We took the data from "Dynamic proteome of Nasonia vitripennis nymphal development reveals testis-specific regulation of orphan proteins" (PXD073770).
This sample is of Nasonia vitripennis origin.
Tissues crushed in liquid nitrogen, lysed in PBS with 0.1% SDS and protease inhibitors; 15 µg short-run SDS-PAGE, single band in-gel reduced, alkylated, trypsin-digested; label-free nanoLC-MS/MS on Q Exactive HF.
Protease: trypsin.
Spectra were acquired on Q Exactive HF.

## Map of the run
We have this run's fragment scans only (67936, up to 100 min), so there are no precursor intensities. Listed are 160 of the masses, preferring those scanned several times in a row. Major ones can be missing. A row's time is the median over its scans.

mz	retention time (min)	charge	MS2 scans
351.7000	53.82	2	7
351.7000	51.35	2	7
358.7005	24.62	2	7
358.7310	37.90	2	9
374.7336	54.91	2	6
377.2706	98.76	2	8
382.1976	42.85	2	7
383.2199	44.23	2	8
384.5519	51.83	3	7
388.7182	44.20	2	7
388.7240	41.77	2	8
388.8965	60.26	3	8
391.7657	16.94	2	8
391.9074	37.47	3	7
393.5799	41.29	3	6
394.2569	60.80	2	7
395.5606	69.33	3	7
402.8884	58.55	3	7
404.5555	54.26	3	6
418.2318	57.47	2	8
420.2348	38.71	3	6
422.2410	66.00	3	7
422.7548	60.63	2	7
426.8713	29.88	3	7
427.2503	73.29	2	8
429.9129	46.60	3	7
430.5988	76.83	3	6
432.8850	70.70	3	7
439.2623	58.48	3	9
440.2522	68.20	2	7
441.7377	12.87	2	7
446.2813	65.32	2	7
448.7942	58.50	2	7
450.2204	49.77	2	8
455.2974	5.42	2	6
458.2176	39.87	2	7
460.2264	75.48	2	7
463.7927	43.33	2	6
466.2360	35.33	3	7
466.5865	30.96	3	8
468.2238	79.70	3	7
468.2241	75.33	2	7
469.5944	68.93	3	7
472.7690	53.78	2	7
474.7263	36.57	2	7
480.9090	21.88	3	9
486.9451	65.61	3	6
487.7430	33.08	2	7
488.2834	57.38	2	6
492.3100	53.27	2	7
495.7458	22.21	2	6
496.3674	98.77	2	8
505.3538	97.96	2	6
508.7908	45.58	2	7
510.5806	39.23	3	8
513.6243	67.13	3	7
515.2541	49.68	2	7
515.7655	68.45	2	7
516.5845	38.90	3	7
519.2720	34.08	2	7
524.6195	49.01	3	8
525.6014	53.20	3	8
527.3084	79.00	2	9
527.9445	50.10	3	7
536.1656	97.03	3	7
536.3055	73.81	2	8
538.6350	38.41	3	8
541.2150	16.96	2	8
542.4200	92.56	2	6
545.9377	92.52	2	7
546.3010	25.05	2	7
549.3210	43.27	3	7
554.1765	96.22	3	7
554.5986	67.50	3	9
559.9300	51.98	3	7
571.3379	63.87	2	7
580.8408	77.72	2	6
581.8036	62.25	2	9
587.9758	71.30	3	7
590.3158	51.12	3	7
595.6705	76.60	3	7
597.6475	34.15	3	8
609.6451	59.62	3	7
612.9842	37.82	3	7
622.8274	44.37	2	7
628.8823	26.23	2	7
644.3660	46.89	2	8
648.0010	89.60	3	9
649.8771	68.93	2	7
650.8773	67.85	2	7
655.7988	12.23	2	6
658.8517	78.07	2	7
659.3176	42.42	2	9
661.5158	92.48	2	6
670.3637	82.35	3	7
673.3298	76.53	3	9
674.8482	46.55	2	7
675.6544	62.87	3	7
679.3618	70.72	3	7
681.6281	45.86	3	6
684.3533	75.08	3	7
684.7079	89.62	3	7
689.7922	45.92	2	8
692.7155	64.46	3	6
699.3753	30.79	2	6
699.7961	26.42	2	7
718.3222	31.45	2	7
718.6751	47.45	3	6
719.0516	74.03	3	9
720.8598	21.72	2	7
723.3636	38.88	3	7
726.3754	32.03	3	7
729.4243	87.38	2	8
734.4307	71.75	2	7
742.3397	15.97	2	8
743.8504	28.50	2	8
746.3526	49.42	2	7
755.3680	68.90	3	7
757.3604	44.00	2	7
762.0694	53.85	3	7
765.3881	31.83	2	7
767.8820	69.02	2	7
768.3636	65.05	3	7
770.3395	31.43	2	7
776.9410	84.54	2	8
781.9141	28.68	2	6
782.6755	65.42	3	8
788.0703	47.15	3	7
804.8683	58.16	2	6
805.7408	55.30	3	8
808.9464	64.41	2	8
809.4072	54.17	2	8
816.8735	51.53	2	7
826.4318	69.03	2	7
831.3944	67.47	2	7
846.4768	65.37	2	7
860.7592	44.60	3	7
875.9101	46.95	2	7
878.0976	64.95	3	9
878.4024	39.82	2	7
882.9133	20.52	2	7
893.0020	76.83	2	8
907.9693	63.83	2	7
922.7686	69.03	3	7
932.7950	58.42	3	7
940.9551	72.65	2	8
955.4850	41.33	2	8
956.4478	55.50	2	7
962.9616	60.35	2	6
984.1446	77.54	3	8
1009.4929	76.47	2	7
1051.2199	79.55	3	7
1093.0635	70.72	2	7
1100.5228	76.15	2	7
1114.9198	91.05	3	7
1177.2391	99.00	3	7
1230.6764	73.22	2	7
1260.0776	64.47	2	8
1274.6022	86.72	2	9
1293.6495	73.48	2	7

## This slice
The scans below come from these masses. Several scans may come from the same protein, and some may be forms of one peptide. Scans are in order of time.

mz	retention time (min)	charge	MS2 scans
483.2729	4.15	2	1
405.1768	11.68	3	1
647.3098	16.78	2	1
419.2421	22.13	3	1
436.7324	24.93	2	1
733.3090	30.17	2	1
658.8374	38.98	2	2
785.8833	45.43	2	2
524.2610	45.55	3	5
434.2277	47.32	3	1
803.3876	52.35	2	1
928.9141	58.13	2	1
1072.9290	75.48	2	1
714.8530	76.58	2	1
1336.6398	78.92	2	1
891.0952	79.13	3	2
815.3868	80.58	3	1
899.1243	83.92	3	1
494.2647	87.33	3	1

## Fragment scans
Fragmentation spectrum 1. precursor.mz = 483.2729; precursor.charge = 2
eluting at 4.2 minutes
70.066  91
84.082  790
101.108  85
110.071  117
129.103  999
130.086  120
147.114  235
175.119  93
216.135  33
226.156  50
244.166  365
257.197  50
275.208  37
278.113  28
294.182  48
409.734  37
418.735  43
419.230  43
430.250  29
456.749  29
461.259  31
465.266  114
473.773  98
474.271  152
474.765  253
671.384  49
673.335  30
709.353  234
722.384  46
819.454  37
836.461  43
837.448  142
Top hit: KKNYSTPK (98%)
From: Ubiquitin-ribosomal protein eS31 fusion protein (100115365, A0A7M7QT56)
Annotation: 129.103 = y1-H2O+; 84.082 = immonium K-NH3; 244.166 = y2+; 474.765 = prec-NH3++; 147.114 = y1+; 709.353 = y6+; 474.271 = prec-H2O++; 837.448 = y7+; 130.086 = y1-NH3+; 70.066 = immonium P; 101.108 = a1+; 257.197 = b2+; 226.156 = y2-H2O+; 722.384 = b6+; 419.230 = y7++

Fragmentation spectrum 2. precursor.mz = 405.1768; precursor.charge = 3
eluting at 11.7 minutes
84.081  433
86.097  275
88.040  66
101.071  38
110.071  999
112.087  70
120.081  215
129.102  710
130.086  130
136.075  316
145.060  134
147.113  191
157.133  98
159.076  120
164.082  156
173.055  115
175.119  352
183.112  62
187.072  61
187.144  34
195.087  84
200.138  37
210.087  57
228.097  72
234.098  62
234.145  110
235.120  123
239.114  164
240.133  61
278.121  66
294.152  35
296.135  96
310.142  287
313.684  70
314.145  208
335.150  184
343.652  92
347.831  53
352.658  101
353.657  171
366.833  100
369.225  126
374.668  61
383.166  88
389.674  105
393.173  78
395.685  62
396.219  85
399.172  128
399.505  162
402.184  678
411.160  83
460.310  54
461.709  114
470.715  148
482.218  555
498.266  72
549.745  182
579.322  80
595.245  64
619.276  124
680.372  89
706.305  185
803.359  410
Top hit: no confident match

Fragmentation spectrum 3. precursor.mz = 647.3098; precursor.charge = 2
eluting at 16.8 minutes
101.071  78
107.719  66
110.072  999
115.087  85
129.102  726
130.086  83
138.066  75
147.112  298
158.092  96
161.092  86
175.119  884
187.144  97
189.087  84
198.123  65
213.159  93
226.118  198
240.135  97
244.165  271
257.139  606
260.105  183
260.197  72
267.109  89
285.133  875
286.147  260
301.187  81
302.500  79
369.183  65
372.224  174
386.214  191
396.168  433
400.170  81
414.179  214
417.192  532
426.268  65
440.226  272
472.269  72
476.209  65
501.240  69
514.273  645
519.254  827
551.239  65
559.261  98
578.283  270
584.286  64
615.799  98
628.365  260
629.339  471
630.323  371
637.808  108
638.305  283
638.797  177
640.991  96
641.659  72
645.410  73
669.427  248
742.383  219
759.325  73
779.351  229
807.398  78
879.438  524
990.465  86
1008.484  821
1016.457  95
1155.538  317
Top hit: HFEHIDQPNR with an M+1 precursor (99%)
From: Lysosome-associated membrane glycoprotein 2-like luminal domain-containing protein (A0A7M7Q926)
Annotation: 110.072 = immonium H; 175.119 = y1+; 285.133 = b2+; 1008.484 = y8+; 514.273 = y4+; 257.139 = a2+; 879.438 = y7+; 396.168 = b3-H2O+; 1155.538 = y9+; 638.305 = prec-NH3++; 440.226 = y7++; 578.283 = y9++; 779.351 = b6+; 742.383 = y6+; 414.179 = b3+; 226.118 = internal QP; 386.214 = y3+; 637.808 = prec-H2O++; 158.092 = y1-NH3+; 267.109 = internal EH; 990.465 = y8-H2O+; 101.071 = immonium Q; 551.239 = b4+; 369.183 = y3-NH3+; 198.123 = internal QP-CO

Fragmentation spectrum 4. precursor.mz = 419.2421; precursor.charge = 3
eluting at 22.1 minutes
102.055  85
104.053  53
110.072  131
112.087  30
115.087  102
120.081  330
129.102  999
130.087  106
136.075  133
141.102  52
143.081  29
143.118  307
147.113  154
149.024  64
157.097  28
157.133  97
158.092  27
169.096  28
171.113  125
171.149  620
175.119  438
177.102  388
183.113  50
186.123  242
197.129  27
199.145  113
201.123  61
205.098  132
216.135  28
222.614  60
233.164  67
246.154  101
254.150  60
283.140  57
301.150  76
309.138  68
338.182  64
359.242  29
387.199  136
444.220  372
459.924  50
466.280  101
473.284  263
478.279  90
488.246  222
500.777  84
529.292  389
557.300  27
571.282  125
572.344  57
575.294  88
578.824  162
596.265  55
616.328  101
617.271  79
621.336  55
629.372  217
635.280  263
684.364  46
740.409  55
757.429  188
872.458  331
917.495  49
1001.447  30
Top hit: VVGKDQGVNLAR (99%)
From: small monomeric GTPase (100117170, A0A7M7J3L5)
Annotation: 171.149 = a2+; 175.119 = y1+; 529.292 = y10++; 872.458 = y8+; 473.284 = y4+; 629.372 = y6+; 757.429 = y7+; 578.824 = y11++; 199.145 = b2+; 246.154 = y2+; 500.777 = y9++; 301.150 = internal GKD; 572.344 = y5+; 740.409 = y7-NH3+; 684.364 = b7+; 112.087 = immonium R-NH3; 359.242 = y3+; 158.092 = y1-NH3+

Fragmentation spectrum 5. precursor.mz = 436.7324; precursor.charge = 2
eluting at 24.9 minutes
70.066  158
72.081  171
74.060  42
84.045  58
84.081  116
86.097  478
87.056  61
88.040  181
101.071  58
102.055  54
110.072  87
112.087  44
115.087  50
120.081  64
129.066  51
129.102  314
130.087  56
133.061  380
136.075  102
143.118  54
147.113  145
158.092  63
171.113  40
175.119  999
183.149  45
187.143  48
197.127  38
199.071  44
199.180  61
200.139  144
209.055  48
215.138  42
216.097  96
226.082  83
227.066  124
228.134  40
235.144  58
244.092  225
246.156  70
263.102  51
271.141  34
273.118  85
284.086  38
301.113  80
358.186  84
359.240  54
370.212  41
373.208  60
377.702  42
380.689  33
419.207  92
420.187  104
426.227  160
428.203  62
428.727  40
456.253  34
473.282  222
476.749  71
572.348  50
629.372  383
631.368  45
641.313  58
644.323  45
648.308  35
Compared with scan 4, the neutral mass is about 383.25 Da lighter. Recurring here: that scan's y1+, y2+, y3+, y4+, y5+ and y6+. Moved by the same mass: that scan's b7+ to 301.113 (b3+ here).
Top hit: DQGVNLAR (99%)
From: small monomeric GTPase (100117170, A0A7M7J3L5)
Annotation: 175.119 = y1+; 86.097 = immonium L/I; 629.372 = y6+; 244.092 = b2+; 473.282 = y4+; 88.040 = a1+; 72.081 = immonium V; 200.139 = internal NL-CO; 227.066 = b2-NH3+; 216.097 = a2+; 273.118 = a3+; 226.082 = b2-H2O+; 301.113 = b3+; 246.156 = y2+; 158.092 = y1-NH3+; 87.056 = immonium N; 84.045 = immonium Q-NH3; 101.071 = immonium Q; 359.240 = y3+; 572.348 = y5+; 112.087 = immonium R-NH3; 228.134 = internal NL; 284.086 = b3-NH3+; 456.253 = y4-NH3+; 271.141 = internal GVN

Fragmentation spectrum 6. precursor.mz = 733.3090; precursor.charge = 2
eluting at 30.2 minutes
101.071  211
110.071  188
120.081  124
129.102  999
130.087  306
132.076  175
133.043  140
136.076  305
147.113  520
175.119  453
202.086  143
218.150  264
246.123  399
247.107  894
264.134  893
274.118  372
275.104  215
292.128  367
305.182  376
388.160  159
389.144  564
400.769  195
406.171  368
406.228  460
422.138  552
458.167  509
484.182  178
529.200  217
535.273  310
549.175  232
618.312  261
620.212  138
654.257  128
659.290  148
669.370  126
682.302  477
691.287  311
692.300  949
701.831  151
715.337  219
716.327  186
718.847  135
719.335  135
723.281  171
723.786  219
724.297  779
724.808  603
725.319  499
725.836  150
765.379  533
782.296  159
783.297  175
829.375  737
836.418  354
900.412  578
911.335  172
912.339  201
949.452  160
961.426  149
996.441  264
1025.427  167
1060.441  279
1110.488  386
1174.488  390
Top hit: QYNC(cam)AFM(ox)ETSAK (99%)
From: small monomeric GTPase (100117170, A0A7M7J3L5)
Annotation: 129.102 = y1-H2O+; 264.134 = a2+; 724.297 = prec-H2O++; 829.375 = y7+; 900.412 = y8+; 389.144 = b3-NH3+; 765.379 = y7-CH4SO+; 147.113 = y1+; 682.302 = y6+; 406.228 = y4+; 1174.488 = y10+; 1110.488 = y10-CH4SO+; 305.182 = y3+; 274.118 = b2-H2O+; 406.171 = b3+; 292.128 = b2+; 836.418 = y8-CH4SO+; 535.273 = y5+; 130.087 = y1-NH3+; 136.076 = immonium Y; 1060.441 = y9+; 996.441 = y9-CH4SO+; 218.150 = y2+; 618.312 = y6-CH4SO+; 549.175 = b4-NH3+; 275.104 = b2-NH3+; 101.071 = a1+; 388.160 = b3-H2O+; 133.043 = immonium C(cam); 620.212 = b5-NH3+; 120.081 = immonium F

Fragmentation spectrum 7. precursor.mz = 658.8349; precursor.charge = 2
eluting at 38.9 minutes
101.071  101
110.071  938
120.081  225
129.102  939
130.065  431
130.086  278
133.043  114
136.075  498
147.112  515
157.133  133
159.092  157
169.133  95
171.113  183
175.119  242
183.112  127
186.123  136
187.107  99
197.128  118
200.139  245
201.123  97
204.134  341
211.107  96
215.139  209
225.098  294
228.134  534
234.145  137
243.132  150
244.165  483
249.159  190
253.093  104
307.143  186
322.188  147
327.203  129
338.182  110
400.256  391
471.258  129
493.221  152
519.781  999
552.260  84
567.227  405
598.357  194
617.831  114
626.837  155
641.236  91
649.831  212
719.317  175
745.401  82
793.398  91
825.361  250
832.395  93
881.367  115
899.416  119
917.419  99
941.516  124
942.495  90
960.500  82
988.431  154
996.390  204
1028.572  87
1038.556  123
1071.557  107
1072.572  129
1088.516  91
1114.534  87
Top hit: HSSM(ox)LFPTPVGK (90%)
From: Lysosome-associated membrane glycoprotein 2-like luminal domain-containing protein (A0A7M7Q926)
Annotation: 129.102 = y1-H2O+; 110.071 = immonium H; 147.112 = y1+; 400.256 = y4+; 204.134 = y2+; 225.098 = b2+; 130.086 = y1-NH3+; 120.081 = immonium F; 649.831 = prec-H2O++; 598.357 = y6+; 719.317 = b6+; 626.837 = prec-CH4SO++; 186.123 = y2-H2O+; 917.419 = b8+; 187.107 = y2-NH3+; 1028.572 = y10-CH4SO+
Probably co-isolated: ALHDC(cam)IDWC(cam)K, 2+, precursor 659.29. Ions: 307.143 = y2+; 322.188 = b3+; 493.221 = y3+; 825.361 = b7+; 881.367 = y6+; 996.390 = y7+

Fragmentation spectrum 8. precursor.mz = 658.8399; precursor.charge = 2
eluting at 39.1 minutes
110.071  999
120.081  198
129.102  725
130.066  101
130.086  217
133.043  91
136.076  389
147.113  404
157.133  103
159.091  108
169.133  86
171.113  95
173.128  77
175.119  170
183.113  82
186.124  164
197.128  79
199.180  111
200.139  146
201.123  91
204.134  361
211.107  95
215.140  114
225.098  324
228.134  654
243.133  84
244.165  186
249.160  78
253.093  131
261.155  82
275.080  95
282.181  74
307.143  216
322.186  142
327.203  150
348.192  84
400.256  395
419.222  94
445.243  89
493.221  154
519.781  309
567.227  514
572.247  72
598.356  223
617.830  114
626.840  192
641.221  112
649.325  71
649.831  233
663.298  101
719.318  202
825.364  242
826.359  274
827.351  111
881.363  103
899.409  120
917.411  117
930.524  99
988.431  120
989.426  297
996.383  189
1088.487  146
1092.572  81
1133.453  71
The same precursor as scan 7 and at about the same time. Recurring here: that scan's b2+, b6+, b8+, y1+, y2+, y4+ and y6+.
Top hit: HSSM(ox)LFPTPVGK (99%)
From: Lysosome-associated membrane glycoprotein 2-like luminal domain-containing protein (A0A7M7Q926)
Annotation: 110.071 = immonium H; 129.102 = y1-H2O+; 147.113 = y1+; 400.256 = y4+; 204.134 = y2+; 225.098 = b2+; 649.831 = prec-H2O++; 598.356 = y6+; 130.086 = y1-NH3+; 719.318 = b6+; 120.081 = immonium F; 626.840 = prec-CH4SO++; 186.124 = y2-H2O+; 899.409 = b8-H2O+; 917.411 = b8+; 1092.572 = y10+; 572.247 = b5+
Probably co-isolated: ALHDC(cam)IDWC(cam)K, 2+, precursor 659.29. Ions: 307.143 = y2+; 322.186 = b3+; 493.221 = y3+; 881.363 = y6+; 1133.453 = y8+

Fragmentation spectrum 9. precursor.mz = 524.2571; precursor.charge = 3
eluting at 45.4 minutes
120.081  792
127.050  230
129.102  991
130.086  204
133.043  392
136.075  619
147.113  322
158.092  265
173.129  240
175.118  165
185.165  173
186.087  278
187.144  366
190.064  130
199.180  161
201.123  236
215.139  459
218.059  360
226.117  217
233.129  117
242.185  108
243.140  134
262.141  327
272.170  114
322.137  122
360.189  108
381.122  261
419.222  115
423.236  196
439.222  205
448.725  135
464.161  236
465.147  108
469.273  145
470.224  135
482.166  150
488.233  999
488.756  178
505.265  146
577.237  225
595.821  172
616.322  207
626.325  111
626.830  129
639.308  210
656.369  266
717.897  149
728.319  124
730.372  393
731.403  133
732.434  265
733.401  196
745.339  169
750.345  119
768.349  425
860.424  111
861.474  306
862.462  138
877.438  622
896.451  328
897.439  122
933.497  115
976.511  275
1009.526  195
Top hit: C(cam)GYTLVFNKPEDK (99%)
From: Ubiquitin-ribosomal protein eS31 fusion protein (100115365, A0A7M7QT56)
Annotation: 488.233 = y4+; 129.102 = y1-H2O+; 120.081 = immonium F; 877.438 = y7+; 136.075 = immonium Y; 215.139 = internal TL; 730.372 = y6+; 133.043 = a1+; 187.144 = internal TL-CO; 218.059 = b2+; 262.141 = y2+; 147.113 = y1+; 976.511 = y8+; 381.122 = b3+; 464.161 = b4-H2O+; 577.237 = b5-H2O+; 616.322 = y5+; 439.222 = y7++; 130.086 = y1-NH3+; 488.756 = y8++; 595.821 = y10++; 482.166 = b4+; 470.224 = y4-H2O+; 190.064 = a2+; 322.137 = internal GYT

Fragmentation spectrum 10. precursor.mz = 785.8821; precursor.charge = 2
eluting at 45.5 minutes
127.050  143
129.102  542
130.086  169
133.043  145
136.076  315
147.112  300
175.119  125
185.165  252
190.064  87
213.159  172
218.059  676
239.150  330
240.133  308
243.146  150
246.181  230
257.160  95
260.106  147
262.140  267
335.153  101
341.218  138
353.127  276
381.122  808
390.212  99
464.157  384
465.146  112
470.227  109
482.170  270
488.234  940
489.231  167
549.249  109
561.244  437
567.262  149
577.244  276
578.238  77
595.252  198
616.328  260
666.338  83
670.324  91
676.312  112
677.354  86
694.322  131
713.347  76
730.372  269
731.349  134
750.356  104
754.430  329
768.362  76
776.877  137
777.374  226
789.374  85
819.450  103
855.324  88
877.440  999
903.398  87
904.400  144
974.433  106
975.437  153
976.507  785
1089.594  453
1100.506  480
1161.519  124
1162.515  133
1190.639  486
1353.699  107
Same neutral mass as scan 9, at another charge and at about the same time. Recurring here: that scan's b4+, y1+, y2+, y4+, y5+, y6+, y7+ and y8+.
Top hit: C(cam)GYTLVFNKPEDK (99%)
From: Ubiquitin-ribosomal protein eS31 fusion protein (100115365, A0A7M7QT56)
Annotation: 877.440 = y7+; 488.234 = y4+; 381.122 = b3+; 976.507 = y8+; 218.059 = b2+; 129.102 = y1-H2O+; 1190.639 = y10+; 1089.594 = y9+; 464.157 = b4-H2O+; 136.076 = immonium Y; 147.112 = y1+; 577.244 = b5-H2O+; 353.127 = a3+; 482.170 = b4+; 730.372 = y6+; 262.140 = y2+; 616.328 = y5+; 185.165 = internal LV-CO; 777.374 = prec-NH3++; 595.252 = b5+; 213.159 = internal LV; 130.086 = y1-NH3+; 243.146 = internal NK; 567.262 = a5+; 133.043 = a1+; 776.877 = prec-H2O++; 694.322 = b6+; 676.312 = b6-H2O+; 470.227 = y4-H2O+; 1353.699 = y11+; 390.212 = internal FNK; 190.064 = a2+; 677.354 = y11++; 713.347 = y6-NH3+

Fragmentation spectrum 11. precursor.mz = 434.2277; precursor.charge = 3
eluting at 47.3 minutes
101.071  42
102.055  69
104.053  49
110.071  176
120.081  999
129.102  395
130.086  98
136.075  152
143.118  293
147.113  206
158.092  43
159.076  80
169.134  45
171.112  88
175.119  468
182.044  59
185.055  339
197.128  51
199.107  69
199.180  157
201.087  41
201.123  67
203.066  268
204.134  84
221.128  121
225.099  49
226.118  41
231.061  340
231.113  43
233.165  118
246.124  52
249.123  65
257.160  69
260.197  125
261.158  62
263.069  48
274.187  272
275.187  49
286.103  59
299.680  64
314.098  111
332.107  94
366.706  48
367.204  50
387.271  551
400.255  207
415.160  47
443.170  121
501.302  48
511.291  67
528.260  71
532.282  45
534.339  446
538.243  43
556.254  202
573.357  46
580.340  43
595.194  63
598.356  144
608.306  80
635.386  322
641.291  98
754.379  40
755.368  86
Compared with scan 7, the neutral mass is about 15.99 Da lighter. Recurring here: scan 7's b2+, y1+, y2+, y4+ and y6+.
Top hit: HSSMLFPTPVGK (99%)
From: Lysosome-associated membrane glycoprotein 2-like luminal domain-containing protein (A0A7M7Q926)
Annotation: 120.081 = immonium F; 129.102 = y1-H2O+; 400.255 = y4+; 147.113 = y1+; 556.254 = b5+; 110.071 = immonium H; 598.356 = y6+; 443.170 = b4+; 130.086 = y1-NH3+; 204.134 = y2+; 528.260 = a5+; 299.680 = y6++; 225.099 = b2+; 104.053 = immonium M; 501.302 = y5+; 538.243 = b5-H2O+; 580.340 = y6-H2O+
Probably co-isolated: DDTFIVR, 2+, precursor 433.22. Ions: 175.119 = y1+; 231.061 = b2+; 274.187 = y2+; 332.107 = b3+; 387.271 = y3+; 534.339 = y4+; 635.386 = y5+

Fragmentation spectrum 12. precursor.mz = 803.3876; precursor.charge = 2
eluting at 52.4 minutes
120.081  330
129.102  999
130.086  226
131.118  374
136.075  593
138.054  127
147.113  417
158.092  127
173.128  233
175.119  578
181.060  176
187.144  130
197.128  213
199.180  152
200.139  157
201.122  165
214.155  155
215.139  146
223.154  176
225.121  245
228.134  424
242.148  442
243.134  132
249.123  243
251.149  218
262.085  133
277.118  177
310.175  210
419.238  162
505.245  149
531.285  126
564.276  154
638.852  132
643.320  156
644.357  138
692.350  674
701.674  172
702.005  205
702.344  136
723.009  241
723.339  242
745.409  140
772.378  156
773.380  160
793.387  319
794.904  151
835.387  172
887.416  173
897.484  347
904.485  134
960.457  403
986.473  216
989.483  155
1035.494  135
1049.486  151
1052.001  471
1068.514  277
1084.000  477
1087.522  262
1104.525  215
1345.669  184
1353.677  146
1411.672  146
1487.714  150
Top hit: no peptide assigned

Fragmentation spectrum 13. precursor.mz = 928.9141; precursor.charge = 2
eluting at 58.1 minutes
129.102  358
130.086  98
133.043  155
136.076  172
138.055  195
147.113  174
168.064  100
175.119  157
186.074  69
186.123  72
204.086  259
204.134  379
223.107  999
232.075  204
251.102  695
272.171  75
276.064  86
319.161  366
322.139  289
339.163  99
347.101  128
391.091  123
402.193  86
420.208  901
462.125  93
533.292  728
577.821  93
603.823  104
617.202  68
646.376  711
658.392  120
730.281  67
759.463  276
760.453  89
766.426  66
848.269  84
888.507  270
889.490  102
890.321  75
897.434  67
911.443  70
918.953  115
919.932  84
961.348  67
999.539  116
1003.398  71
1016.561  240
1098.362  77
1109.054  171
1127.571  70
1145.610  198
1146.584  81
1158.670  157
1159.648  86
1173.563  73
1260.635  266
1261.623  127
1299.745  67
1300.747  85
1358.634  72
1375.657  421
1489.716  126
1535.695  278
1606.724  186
Top hit: SYAC(cam)DDEQEILLTDGK (99%)
From: Lysosome-associated membrane glycoprotein 2-like luminal domain-containing protein (A0A7M7Q926)
Annotation: 223.107 = a2+; 420.208 = y4+; 533.292 = y5+; 646.376 = y6+; 251.102 = b2+; 1375.657 = y12+; 204.134 = y2+; 319.161 = y3+; 129.102 = y1-H2O+; 322.139 = b3+; 1535.695 = y13+; 759.463 = y7+; 888.507 = y8+; 1260.635 = y11+; 1016.561 = y9+; 232.075 = internal AC(cam); 1145.610 = y10+; 1606.724 = y14+; 147.113 = y1+; 136.076 = immonium Y; 133.043 = immonium C(cam); 347.101 = internal AC(cam)D; 391.091 = internal C(cam)DD; 999.539 = y9-NH3+; 130.086 = y1-NH3+; 462.125 = internal AC(cam)DD; 402.193 = y4-H2O+; 276.064 = internal C(cam)D; 1098.362 = b9+; 186.123 = y2-H2O+; 1358.634 = y12-NH3+

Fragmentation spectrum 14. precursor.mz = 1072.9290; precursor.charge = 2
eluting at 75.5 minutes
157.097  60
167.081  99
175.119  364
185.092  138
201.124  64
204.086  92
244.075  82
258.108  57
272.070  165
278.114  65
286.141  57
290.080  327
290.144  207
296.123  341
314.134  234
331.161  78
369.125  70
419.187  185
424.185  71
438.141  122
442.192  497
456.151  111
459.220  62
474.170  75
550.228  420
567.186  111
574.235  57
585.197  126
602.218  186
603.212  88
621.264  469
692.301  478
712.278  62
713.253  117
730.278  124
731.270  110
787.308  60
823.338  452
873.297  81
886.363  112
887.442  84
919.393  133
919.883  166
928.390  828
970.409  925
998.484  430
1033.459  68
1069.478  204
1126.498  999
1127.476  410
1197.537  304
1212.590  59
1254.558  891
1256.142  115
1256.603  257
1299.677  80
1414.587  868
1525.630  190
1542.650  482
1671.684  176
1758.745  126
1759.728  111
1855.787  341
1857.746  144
Top hit: EC(cam)PSEQC(cam)GAGVFMAAMEDR (99%)
From: Ubiquitin-ribosomal protein eS31 fusion protein (100115365, A0A7M7QT56)
Annotation: 1126.498 = y10+; 970.409 = y8+; 1254.558 = y12+; 1414.587 = y13+; 928.390 = y17++; 442.192 = internal PSEQ; 1542.650 = y14+; 692.301 = y6+; 621.264 = y5+; 823.338 = y7+; 550.228 = y4+; 175.119 = y1+; 296.123 = internal PSE-H2O; 1855.787 = y17+; 290.080 = b2+; 1197.537 = y11+; 314.134 = internal PSE; 290.144 = y2+; 1069.478 = y9+; 1525.630 = y14-NH3+; 419.187 = y3+; 1671.684 = y15+; 919.883 = y17-NH3++; 272.070 = b2-H2O+; 185.092 = internal PS; 919.393 = y17-H2O++; 585.197 = b5-H2O+; 713.253 = b6-H2O+; 456.151 = b4-H2O+; 731.270 = b6+; 167.081 = internal PS-H2O; 603.212 = b5+; 369.125 = b3-H2O+; 157.097 = internal GV; 258.108 = internal EQ

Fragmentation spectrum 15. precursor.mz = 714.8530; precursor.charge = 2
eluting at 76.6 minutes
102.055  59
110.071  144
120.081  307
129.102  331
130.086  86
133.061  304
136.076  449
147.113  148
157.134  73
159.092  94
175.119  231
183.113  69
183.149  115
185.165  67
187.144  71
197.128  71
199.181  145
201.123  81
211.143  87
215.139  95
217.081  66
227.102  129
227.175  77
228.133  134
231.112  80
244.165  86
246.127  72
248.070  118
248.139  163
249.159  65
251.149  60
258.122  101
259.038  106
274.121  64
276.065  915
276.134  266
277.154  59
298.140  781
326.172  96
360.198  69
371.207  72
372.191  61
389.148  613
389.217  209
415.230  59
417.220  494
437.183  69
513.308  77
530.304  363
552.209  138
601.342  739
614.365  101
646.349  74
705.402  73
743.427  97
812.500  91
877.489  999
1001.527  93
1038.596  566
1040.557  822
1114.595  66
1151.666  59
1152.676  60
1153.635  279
Top hit: DC(cam)LYYLAIGNAR (99%)
From: Mitochondrial fission 1 protein (A0A7M7R235)
Annotation: 877.489 = y8+; 276.065 = b2+; 1040.557 = y9+; 601.342 = y6+; 389.148 = b3+; 417.220 = y4+; 136.076 = immonium Y; 530.304 = y5+; 1153.635 = y10+; 175.119 = y1+; 552.209 = b4+; 248.070 = a2+; 246.127 = internal C(cam)L-CO; 360.198 = y3+; 437.183 = internal C(cam)LY; 249.159 = internal LY-CO; 274.121 = internal C(cam)L; 277.154 = internal LY
Probably co-isolated: QFLPEVVTPAIGR, 2+, precursor 713.91. Ions: 276.134 = b2+; 389.217 = b3+; 614.365 = y6+; 812.500 = y8+; 1038.596 = y10+

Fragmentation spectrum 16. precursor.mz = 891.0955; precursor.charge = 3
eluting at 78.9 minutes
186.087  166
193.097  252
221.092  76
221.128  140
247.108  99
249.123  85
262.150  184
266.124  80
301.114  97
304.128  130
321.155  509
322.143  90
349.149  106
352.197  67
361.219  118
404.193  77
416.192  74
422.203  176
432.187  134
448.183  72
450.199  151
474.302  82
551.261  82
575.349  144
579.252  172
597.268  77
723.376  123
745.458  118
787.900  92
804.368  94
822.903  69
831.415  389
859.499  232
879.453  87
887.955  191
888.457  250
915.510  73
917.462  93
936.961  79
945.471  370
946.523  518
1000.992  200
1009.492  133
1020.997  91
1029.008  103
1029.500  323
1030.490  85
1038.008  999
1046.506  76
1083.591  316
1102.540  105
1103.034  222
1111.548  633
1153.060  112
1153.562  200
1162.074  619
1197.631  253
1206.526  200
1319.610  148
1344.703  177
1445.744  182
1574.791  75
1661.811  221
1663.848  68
Top hit: GAGYTFGQDISETFNHSNGLTLVSR (99%)
From: Serine/threonine-protein phosphatase (A0A7M7G7M9)
Annotation: 1038.008 = y19++; 1111.548 = y20++; 1162.074 = y21++; 946.523 = y9+; 321.155 = a4+; 831.415 = y15++; 945.471 = y17++; 1029.500 = y19-NH3++; 1083.591 = y10+; 1197.631 = y11+; 193.097 = internal GY-CO; 888.457 = y16++ iso1; 859.499 = y8+; 1103.034 = y20-NH3++; 1661.811 = y15+; 1000.992 = y18-NH3++; 1153.562 = y21-NH3++; 887.955 = y16++; 262.150 = y2+; 1445.744 = y13+; 1344.703 = y12+; 422.203 = a5+; 579.252 = b6-H2O+; 186.087 = b3+; 450.199 = b5+; 575.349 = y5+; 221.128 = internal TF-CO; 432.187 = b5-H2O+; 1009.492 = y18++; 723.376 = y13++; 745.458 = y7+; 361.219 = y3+; 1153.060 = y21-H2O++; 349.149 = b4+; 1102.540 = y20-H2O++; 1029.008 = y19-H2O++; 301.114 = internal GQD; 787.900 = y14++; 879.453 = y16-NH3++; 249.123 = internal TF; 474.302 = y4+; 936.961 = y17-NH3++; 597.268 = b6+; 221.092 = internal GY; 1574.791 = y14+; 448.183 = internal FGQD; 822.903 = y15-NH3++

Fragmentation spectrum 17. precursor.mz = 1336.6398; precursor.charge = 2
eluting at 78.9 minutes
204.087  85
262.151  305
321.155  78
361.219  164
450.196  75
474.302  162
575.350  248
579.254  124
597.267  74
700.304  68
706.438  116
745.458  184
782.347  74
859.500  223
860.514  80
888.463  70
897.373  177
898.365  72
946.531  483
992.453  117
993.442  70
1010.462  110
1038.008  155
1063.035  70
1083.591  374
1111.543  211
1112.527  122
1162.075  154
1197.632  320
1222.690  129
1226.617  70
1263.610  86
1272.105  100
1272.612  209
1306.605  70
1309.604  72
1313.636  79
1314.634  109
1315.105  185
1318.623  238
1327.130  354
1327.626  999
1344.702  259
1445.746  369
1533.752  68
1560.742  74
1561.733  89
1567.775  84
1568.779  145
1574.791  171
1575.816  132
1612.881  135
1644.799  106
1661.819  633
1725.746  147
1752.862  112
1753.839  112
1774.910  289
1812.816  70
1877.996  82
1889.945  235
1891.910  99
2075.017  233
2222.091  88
Top hit: GAGYTFGQDISETFNHSNGLTLVSR with an M+1 precursor (99%)
From: Serine/threonine-protein phosphatase (A0A7M7G7M9)
Annotation: 1327.626 = prec-NH3++; 1661.819 = y15+; 946.531 = y9+; 1083.591 = y10+; 1445.746 = y13+; 1327.130 = prec-H2O++; 1197.632 = y11+; 262.151 = y2+; 1774.910 = y16+; 1344.702 = y12+; 575.350 = y5+; 1889.945 = y17+; 2075.017 = y19+; 859.500 = y8+; 1111.543 = y20++; 1272.612 = y23++ iso1; 745.458 = y7+; 897.373 = b9+; 1574.791 = y14+; 361.219 = y3+; 474.302 = y4+; 1038.008 = y19++; 1162.075 = y21++; 1725.746 = b16+; 579.254 = b6-H2O+; 992.453 = b10-H2O+; 1010.462 = b10+; 1644.799 = y15-NH3+; 1272.105 = y23++; 2222.091 = y20+; 1263.610 = y23-NH3++; 450.196 = b5+; 597.267 = b6+; 782.347 = b8+; 993.442 = b10-NH3+

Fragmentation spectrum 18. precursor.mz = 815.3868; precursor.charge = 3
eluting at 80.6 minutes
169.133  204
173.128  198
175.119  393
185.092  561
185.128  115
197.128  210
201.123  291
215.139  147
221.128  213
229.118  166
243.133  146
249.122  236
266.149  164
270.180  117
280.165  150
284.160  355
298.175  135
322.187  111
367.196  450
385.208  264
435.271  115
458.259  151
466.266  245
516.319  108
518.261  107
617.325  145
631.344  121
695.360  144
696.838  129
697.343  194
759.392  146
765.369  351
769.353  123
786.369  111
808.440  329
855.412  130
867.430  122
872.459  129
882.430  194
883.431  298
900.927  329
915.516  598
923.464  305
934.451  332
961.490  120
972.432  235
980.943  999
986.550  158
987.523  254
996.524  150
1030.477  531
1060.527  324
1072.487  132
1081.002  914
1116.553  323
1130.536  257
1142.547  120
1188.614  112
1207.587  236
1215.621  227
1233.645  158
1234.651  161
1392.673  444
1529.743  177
Top hit: SPVTVC(cam)GDVHGQFHDLMELFR (99%)
From: Serine/threonine-protein phosphatase (A0A7M7G7M9)
Annotation: 980.943 = y16++; 1081.002 = y18++; 185.092 = b2+; 1030.477 = y17++; 367.196 = b4-H2O+; 1392.673 = y11+; 175.119 = y1+; 284.160 = b3+; 765.369 = y12++; 808.440 = y6+; 900.927 = y15++; 1060.527 = y8+; 923.464 = y7+; 201.123 = internal VT; 385.208 = b4+; 1130.536 = y19++; 466.266 = b5-H2O+; 1207.587 = y9+; 972.432 = y16-NH3++; 197.128 = internal PV; 169.133 = internal PV-CO; 173.128 = internal VT-CO; 697.343 = y11++ iso1; 1529.743 = y12+; 229.118 = internal DL; 266.149 = b3-H2O+; 280.165 = internal PVT-H2O; 215.139 = internal EL-CO; 243.133 = internal EL; 695.360 = y5+; 298.175 = internal PVT; 1072.487 = y18-NH3++; 696.838 = y11++; 435.271 = y3+; 322.187 = y2+

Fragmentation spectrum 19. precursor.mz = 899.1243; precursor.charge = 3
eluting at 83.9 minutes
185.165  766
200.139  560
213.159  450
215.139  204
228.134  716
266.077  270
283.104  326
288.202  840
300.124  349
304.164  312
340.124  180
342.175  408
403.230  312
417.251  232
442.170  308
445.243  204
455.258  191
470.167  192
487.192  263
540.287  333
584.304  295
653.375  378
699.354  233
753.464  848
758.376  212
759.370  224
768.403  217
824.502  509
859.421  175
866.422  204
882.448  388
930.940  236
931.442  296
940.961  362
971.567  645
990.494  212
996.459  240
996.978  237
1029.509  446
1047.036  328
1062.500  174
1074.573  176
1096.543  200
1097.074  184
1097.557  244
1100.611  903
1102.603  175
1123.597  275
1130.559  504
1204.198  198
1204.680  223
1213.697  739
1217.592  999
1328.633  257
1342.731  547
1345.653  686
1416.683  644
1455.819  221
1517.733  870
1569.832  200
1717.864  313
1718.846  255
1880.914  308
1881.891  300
Top hit: NGQGFVLVYSITAQSTFNDLHDLR (99%)
From: small monomeric GTPase (100117170, A0A7M7J3L5)
Annotation: 1217.592 = y10+; 1517.733 = y13+; 288.202 = y2+; 185.165 = internal VL-CO; 1345.653 = y11+; 1416.683 = y12+; 1130.559 = y9+; 213.159 = internal VL; 1029.509 = y8+; 882.448 = y7+; 653.375 = y5+; 940.961 = y16++; 540.287 = y4+; 1047.036 = y18++; 283.104 = b3-NH3+; 1717.864 = y15+; 304.164 = internal GFV; 403.230 = y3+; 1880.914 = y16+; 487.192 = b5-NH3+; 1328.633 = y11-NH3+; 699.354 = b7-NH3+; 417.251 = internal GFVL; 759.370 = y13++; 768.403 = y6+; 990.494 = y17++; 215.139 = internal IT; 340.124 = b4-NH3+; 859.421 = y15++

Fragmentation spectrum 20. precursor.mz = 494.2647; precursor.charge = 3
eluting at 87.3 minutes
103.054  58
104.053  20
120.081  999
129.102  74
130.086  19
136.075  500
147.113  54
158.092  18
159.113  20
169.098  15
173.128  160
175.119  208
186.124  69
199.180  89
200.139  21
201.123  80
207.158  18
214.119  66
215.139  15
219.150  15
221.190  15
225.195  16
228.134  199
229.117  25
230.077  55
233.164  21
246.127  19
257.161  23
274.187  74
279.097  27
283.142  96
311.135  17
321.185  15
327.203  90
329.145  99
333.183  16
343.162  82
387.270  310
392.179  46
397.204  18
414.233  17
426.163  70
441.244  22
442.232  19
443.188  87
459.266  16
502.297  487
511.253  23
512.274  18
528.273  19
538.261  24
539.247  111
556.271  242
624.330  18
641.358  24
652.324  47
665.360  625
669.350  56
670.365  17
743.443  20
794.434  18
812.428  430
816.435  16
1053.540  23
Top hit: INVNDIFYDLVR (99%)
From: small monomeric GTPase (100117170, A0A7M7J3L5)
Annotation: 120.081 = immonium F; 665.360 = y5+; 136.075 = immonium Y; 502.297 = y4+; 812.428 = y6+; 387.270 = y3+; 556.271 = b5+; 175.119 = y1+; 228.134 = b2+; 539.247 = b5-NH3+; 329.145 = internal VND; 327.203 = b3+; 443.188 = internal NVND; 343.162 = internal NDI; 201.123 = internal DI-CO; 274.187 = y2+; 426.163 = internal FYD; 186.124 = internal NV-CO; 214.119 = internal NV; 669.350 = b6+; 230.077 = internal ND; 652.324 = b6-NH3+; 392.179 = internal YDL; 279.097 = internal YD; 229.117 = internal DI; 538.261 = b5-H2O+; 641.358 = a6+; 257.161 = y2-NH3+; 441.244 = b4+; 200.139 = a2+; 528.273 = a5+; 442.232 = internal VNDI; 158.092 = y1-NH3+; 333.183 = y5++

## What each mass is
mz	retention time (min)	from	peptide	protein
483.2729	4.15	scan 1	KKNYSTPK	Ubiquitin-ribosomal protein eS31 fusion protein (A0A7M7QT56)
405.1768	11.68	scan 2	unknown	-
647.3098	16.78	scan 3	HFEHIDQPNR with an M+1 precursor	Lysosome-associated membrane glycoprotein 2-like luminal domain-containing protein (A0A7M7Q926)
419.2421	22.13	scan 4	VVGKDQGVNLAR	small monomeric GTPase (A0A7M7J3L5)
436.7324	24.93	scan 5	DQGVNLAR	small monomeric GTPase (A0A7M7J3L5)
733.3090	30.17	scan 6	QYNC(cam)AFM(ox)ETSAK	small monomeric GTPase (A0A7M7J3L5)
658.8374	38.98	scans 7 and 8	HSSM(ox)LFPTPVGK	Lysosome-associated membrane glycoprotein 2-like luminal domain-containing protein (A0A7M7Q926)
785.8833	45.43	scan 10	C(cam)GYTLVFNKPEDK	Ubiquitin-ribosomal protein eS31 fusion protein (A0A7M7QT56)
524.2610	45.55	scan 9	C(cam)GYTLVFNKPEDK	Ubiquitin-ribosomal protein eS31 fusion protein (A0A7M7QT56)
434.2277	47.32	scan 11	HSSMLFPTPVGK	Lysosome-associated membrane glycoprotein 2-like luminal domain-containing protein (A0A7M7Q926)
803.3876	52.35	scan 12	unknown	-
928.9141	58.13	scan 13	SYAC(cam)DDEQEILLTDGK	Lysosome-associated membrane glycoprotein 2-like luminal domain-containing protein (A0A7M7Q926)
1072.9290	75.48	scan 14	EC(cam)PSEQC(cam)GAGVFMAAMEDR	Ubiquitin-ribosomal protein eS31 fusion protein (A0A7M7QT56)
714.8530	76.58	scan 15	DC(cam)LYYLAIGNAR	Mitochondrial fission 1 protein (A0A7M7R235)
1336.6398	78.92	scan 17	GAGYTFGQDISETFNHSNGLTLVSR with an M+1 precursor	Serine/threonine-protein phosphatase (A0A7M7G7M9)
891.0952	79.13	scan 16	GAGYTFGQDISETFNHSNGLTLVSR	Serine/threonine-protein phosphatase (A0A7M7G7M9)
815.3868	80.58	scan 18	SPVTVC(cam)GDVHGQFHDLMELFR	Serine/threonine-protein phosphatase (A0A7M7G7M9)
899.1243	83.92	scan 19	NGQGFVLVYSITAQSTFNDLHDLR	small monomeric GTPase (A0A7M7J3L5)
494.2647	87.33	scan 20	INVNDIFYDLVR	small monomeric GTPase (A0A7M7J3L5)

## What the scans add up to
- Scans 1, 9, 10 and 14: 3 peptides of Ubiquitin-ribosomal protein eS31 fusion protein (100115365, A0A7M7QT56). These scans cover residues 82-89, 120-138 and 144-156 of its 156 residues.
- Scans 3, 7, 8, 11 and 13: 3 peptides of Lysosome-associated membrane glycoprotein 2-like luminal domain-containing protein (A0A7M7Q926). These scans cover residues 220-229 and 239-266 of its 343 residues.
- Scans 4, 5, 6, 19 and 20: 5 peptides of small monomeric GTPase (100117170, A0A7M7J3L5). These scans cover residues 74-97, 125-148 and 151-162 of its 184 residues.
- Scans 16, 17 and 18: 2 peptides of Serine/threonine-protein phosphatase (A0A7M7G7M9). These scans cover residues 50-70 and 215-239 of its 309 residues.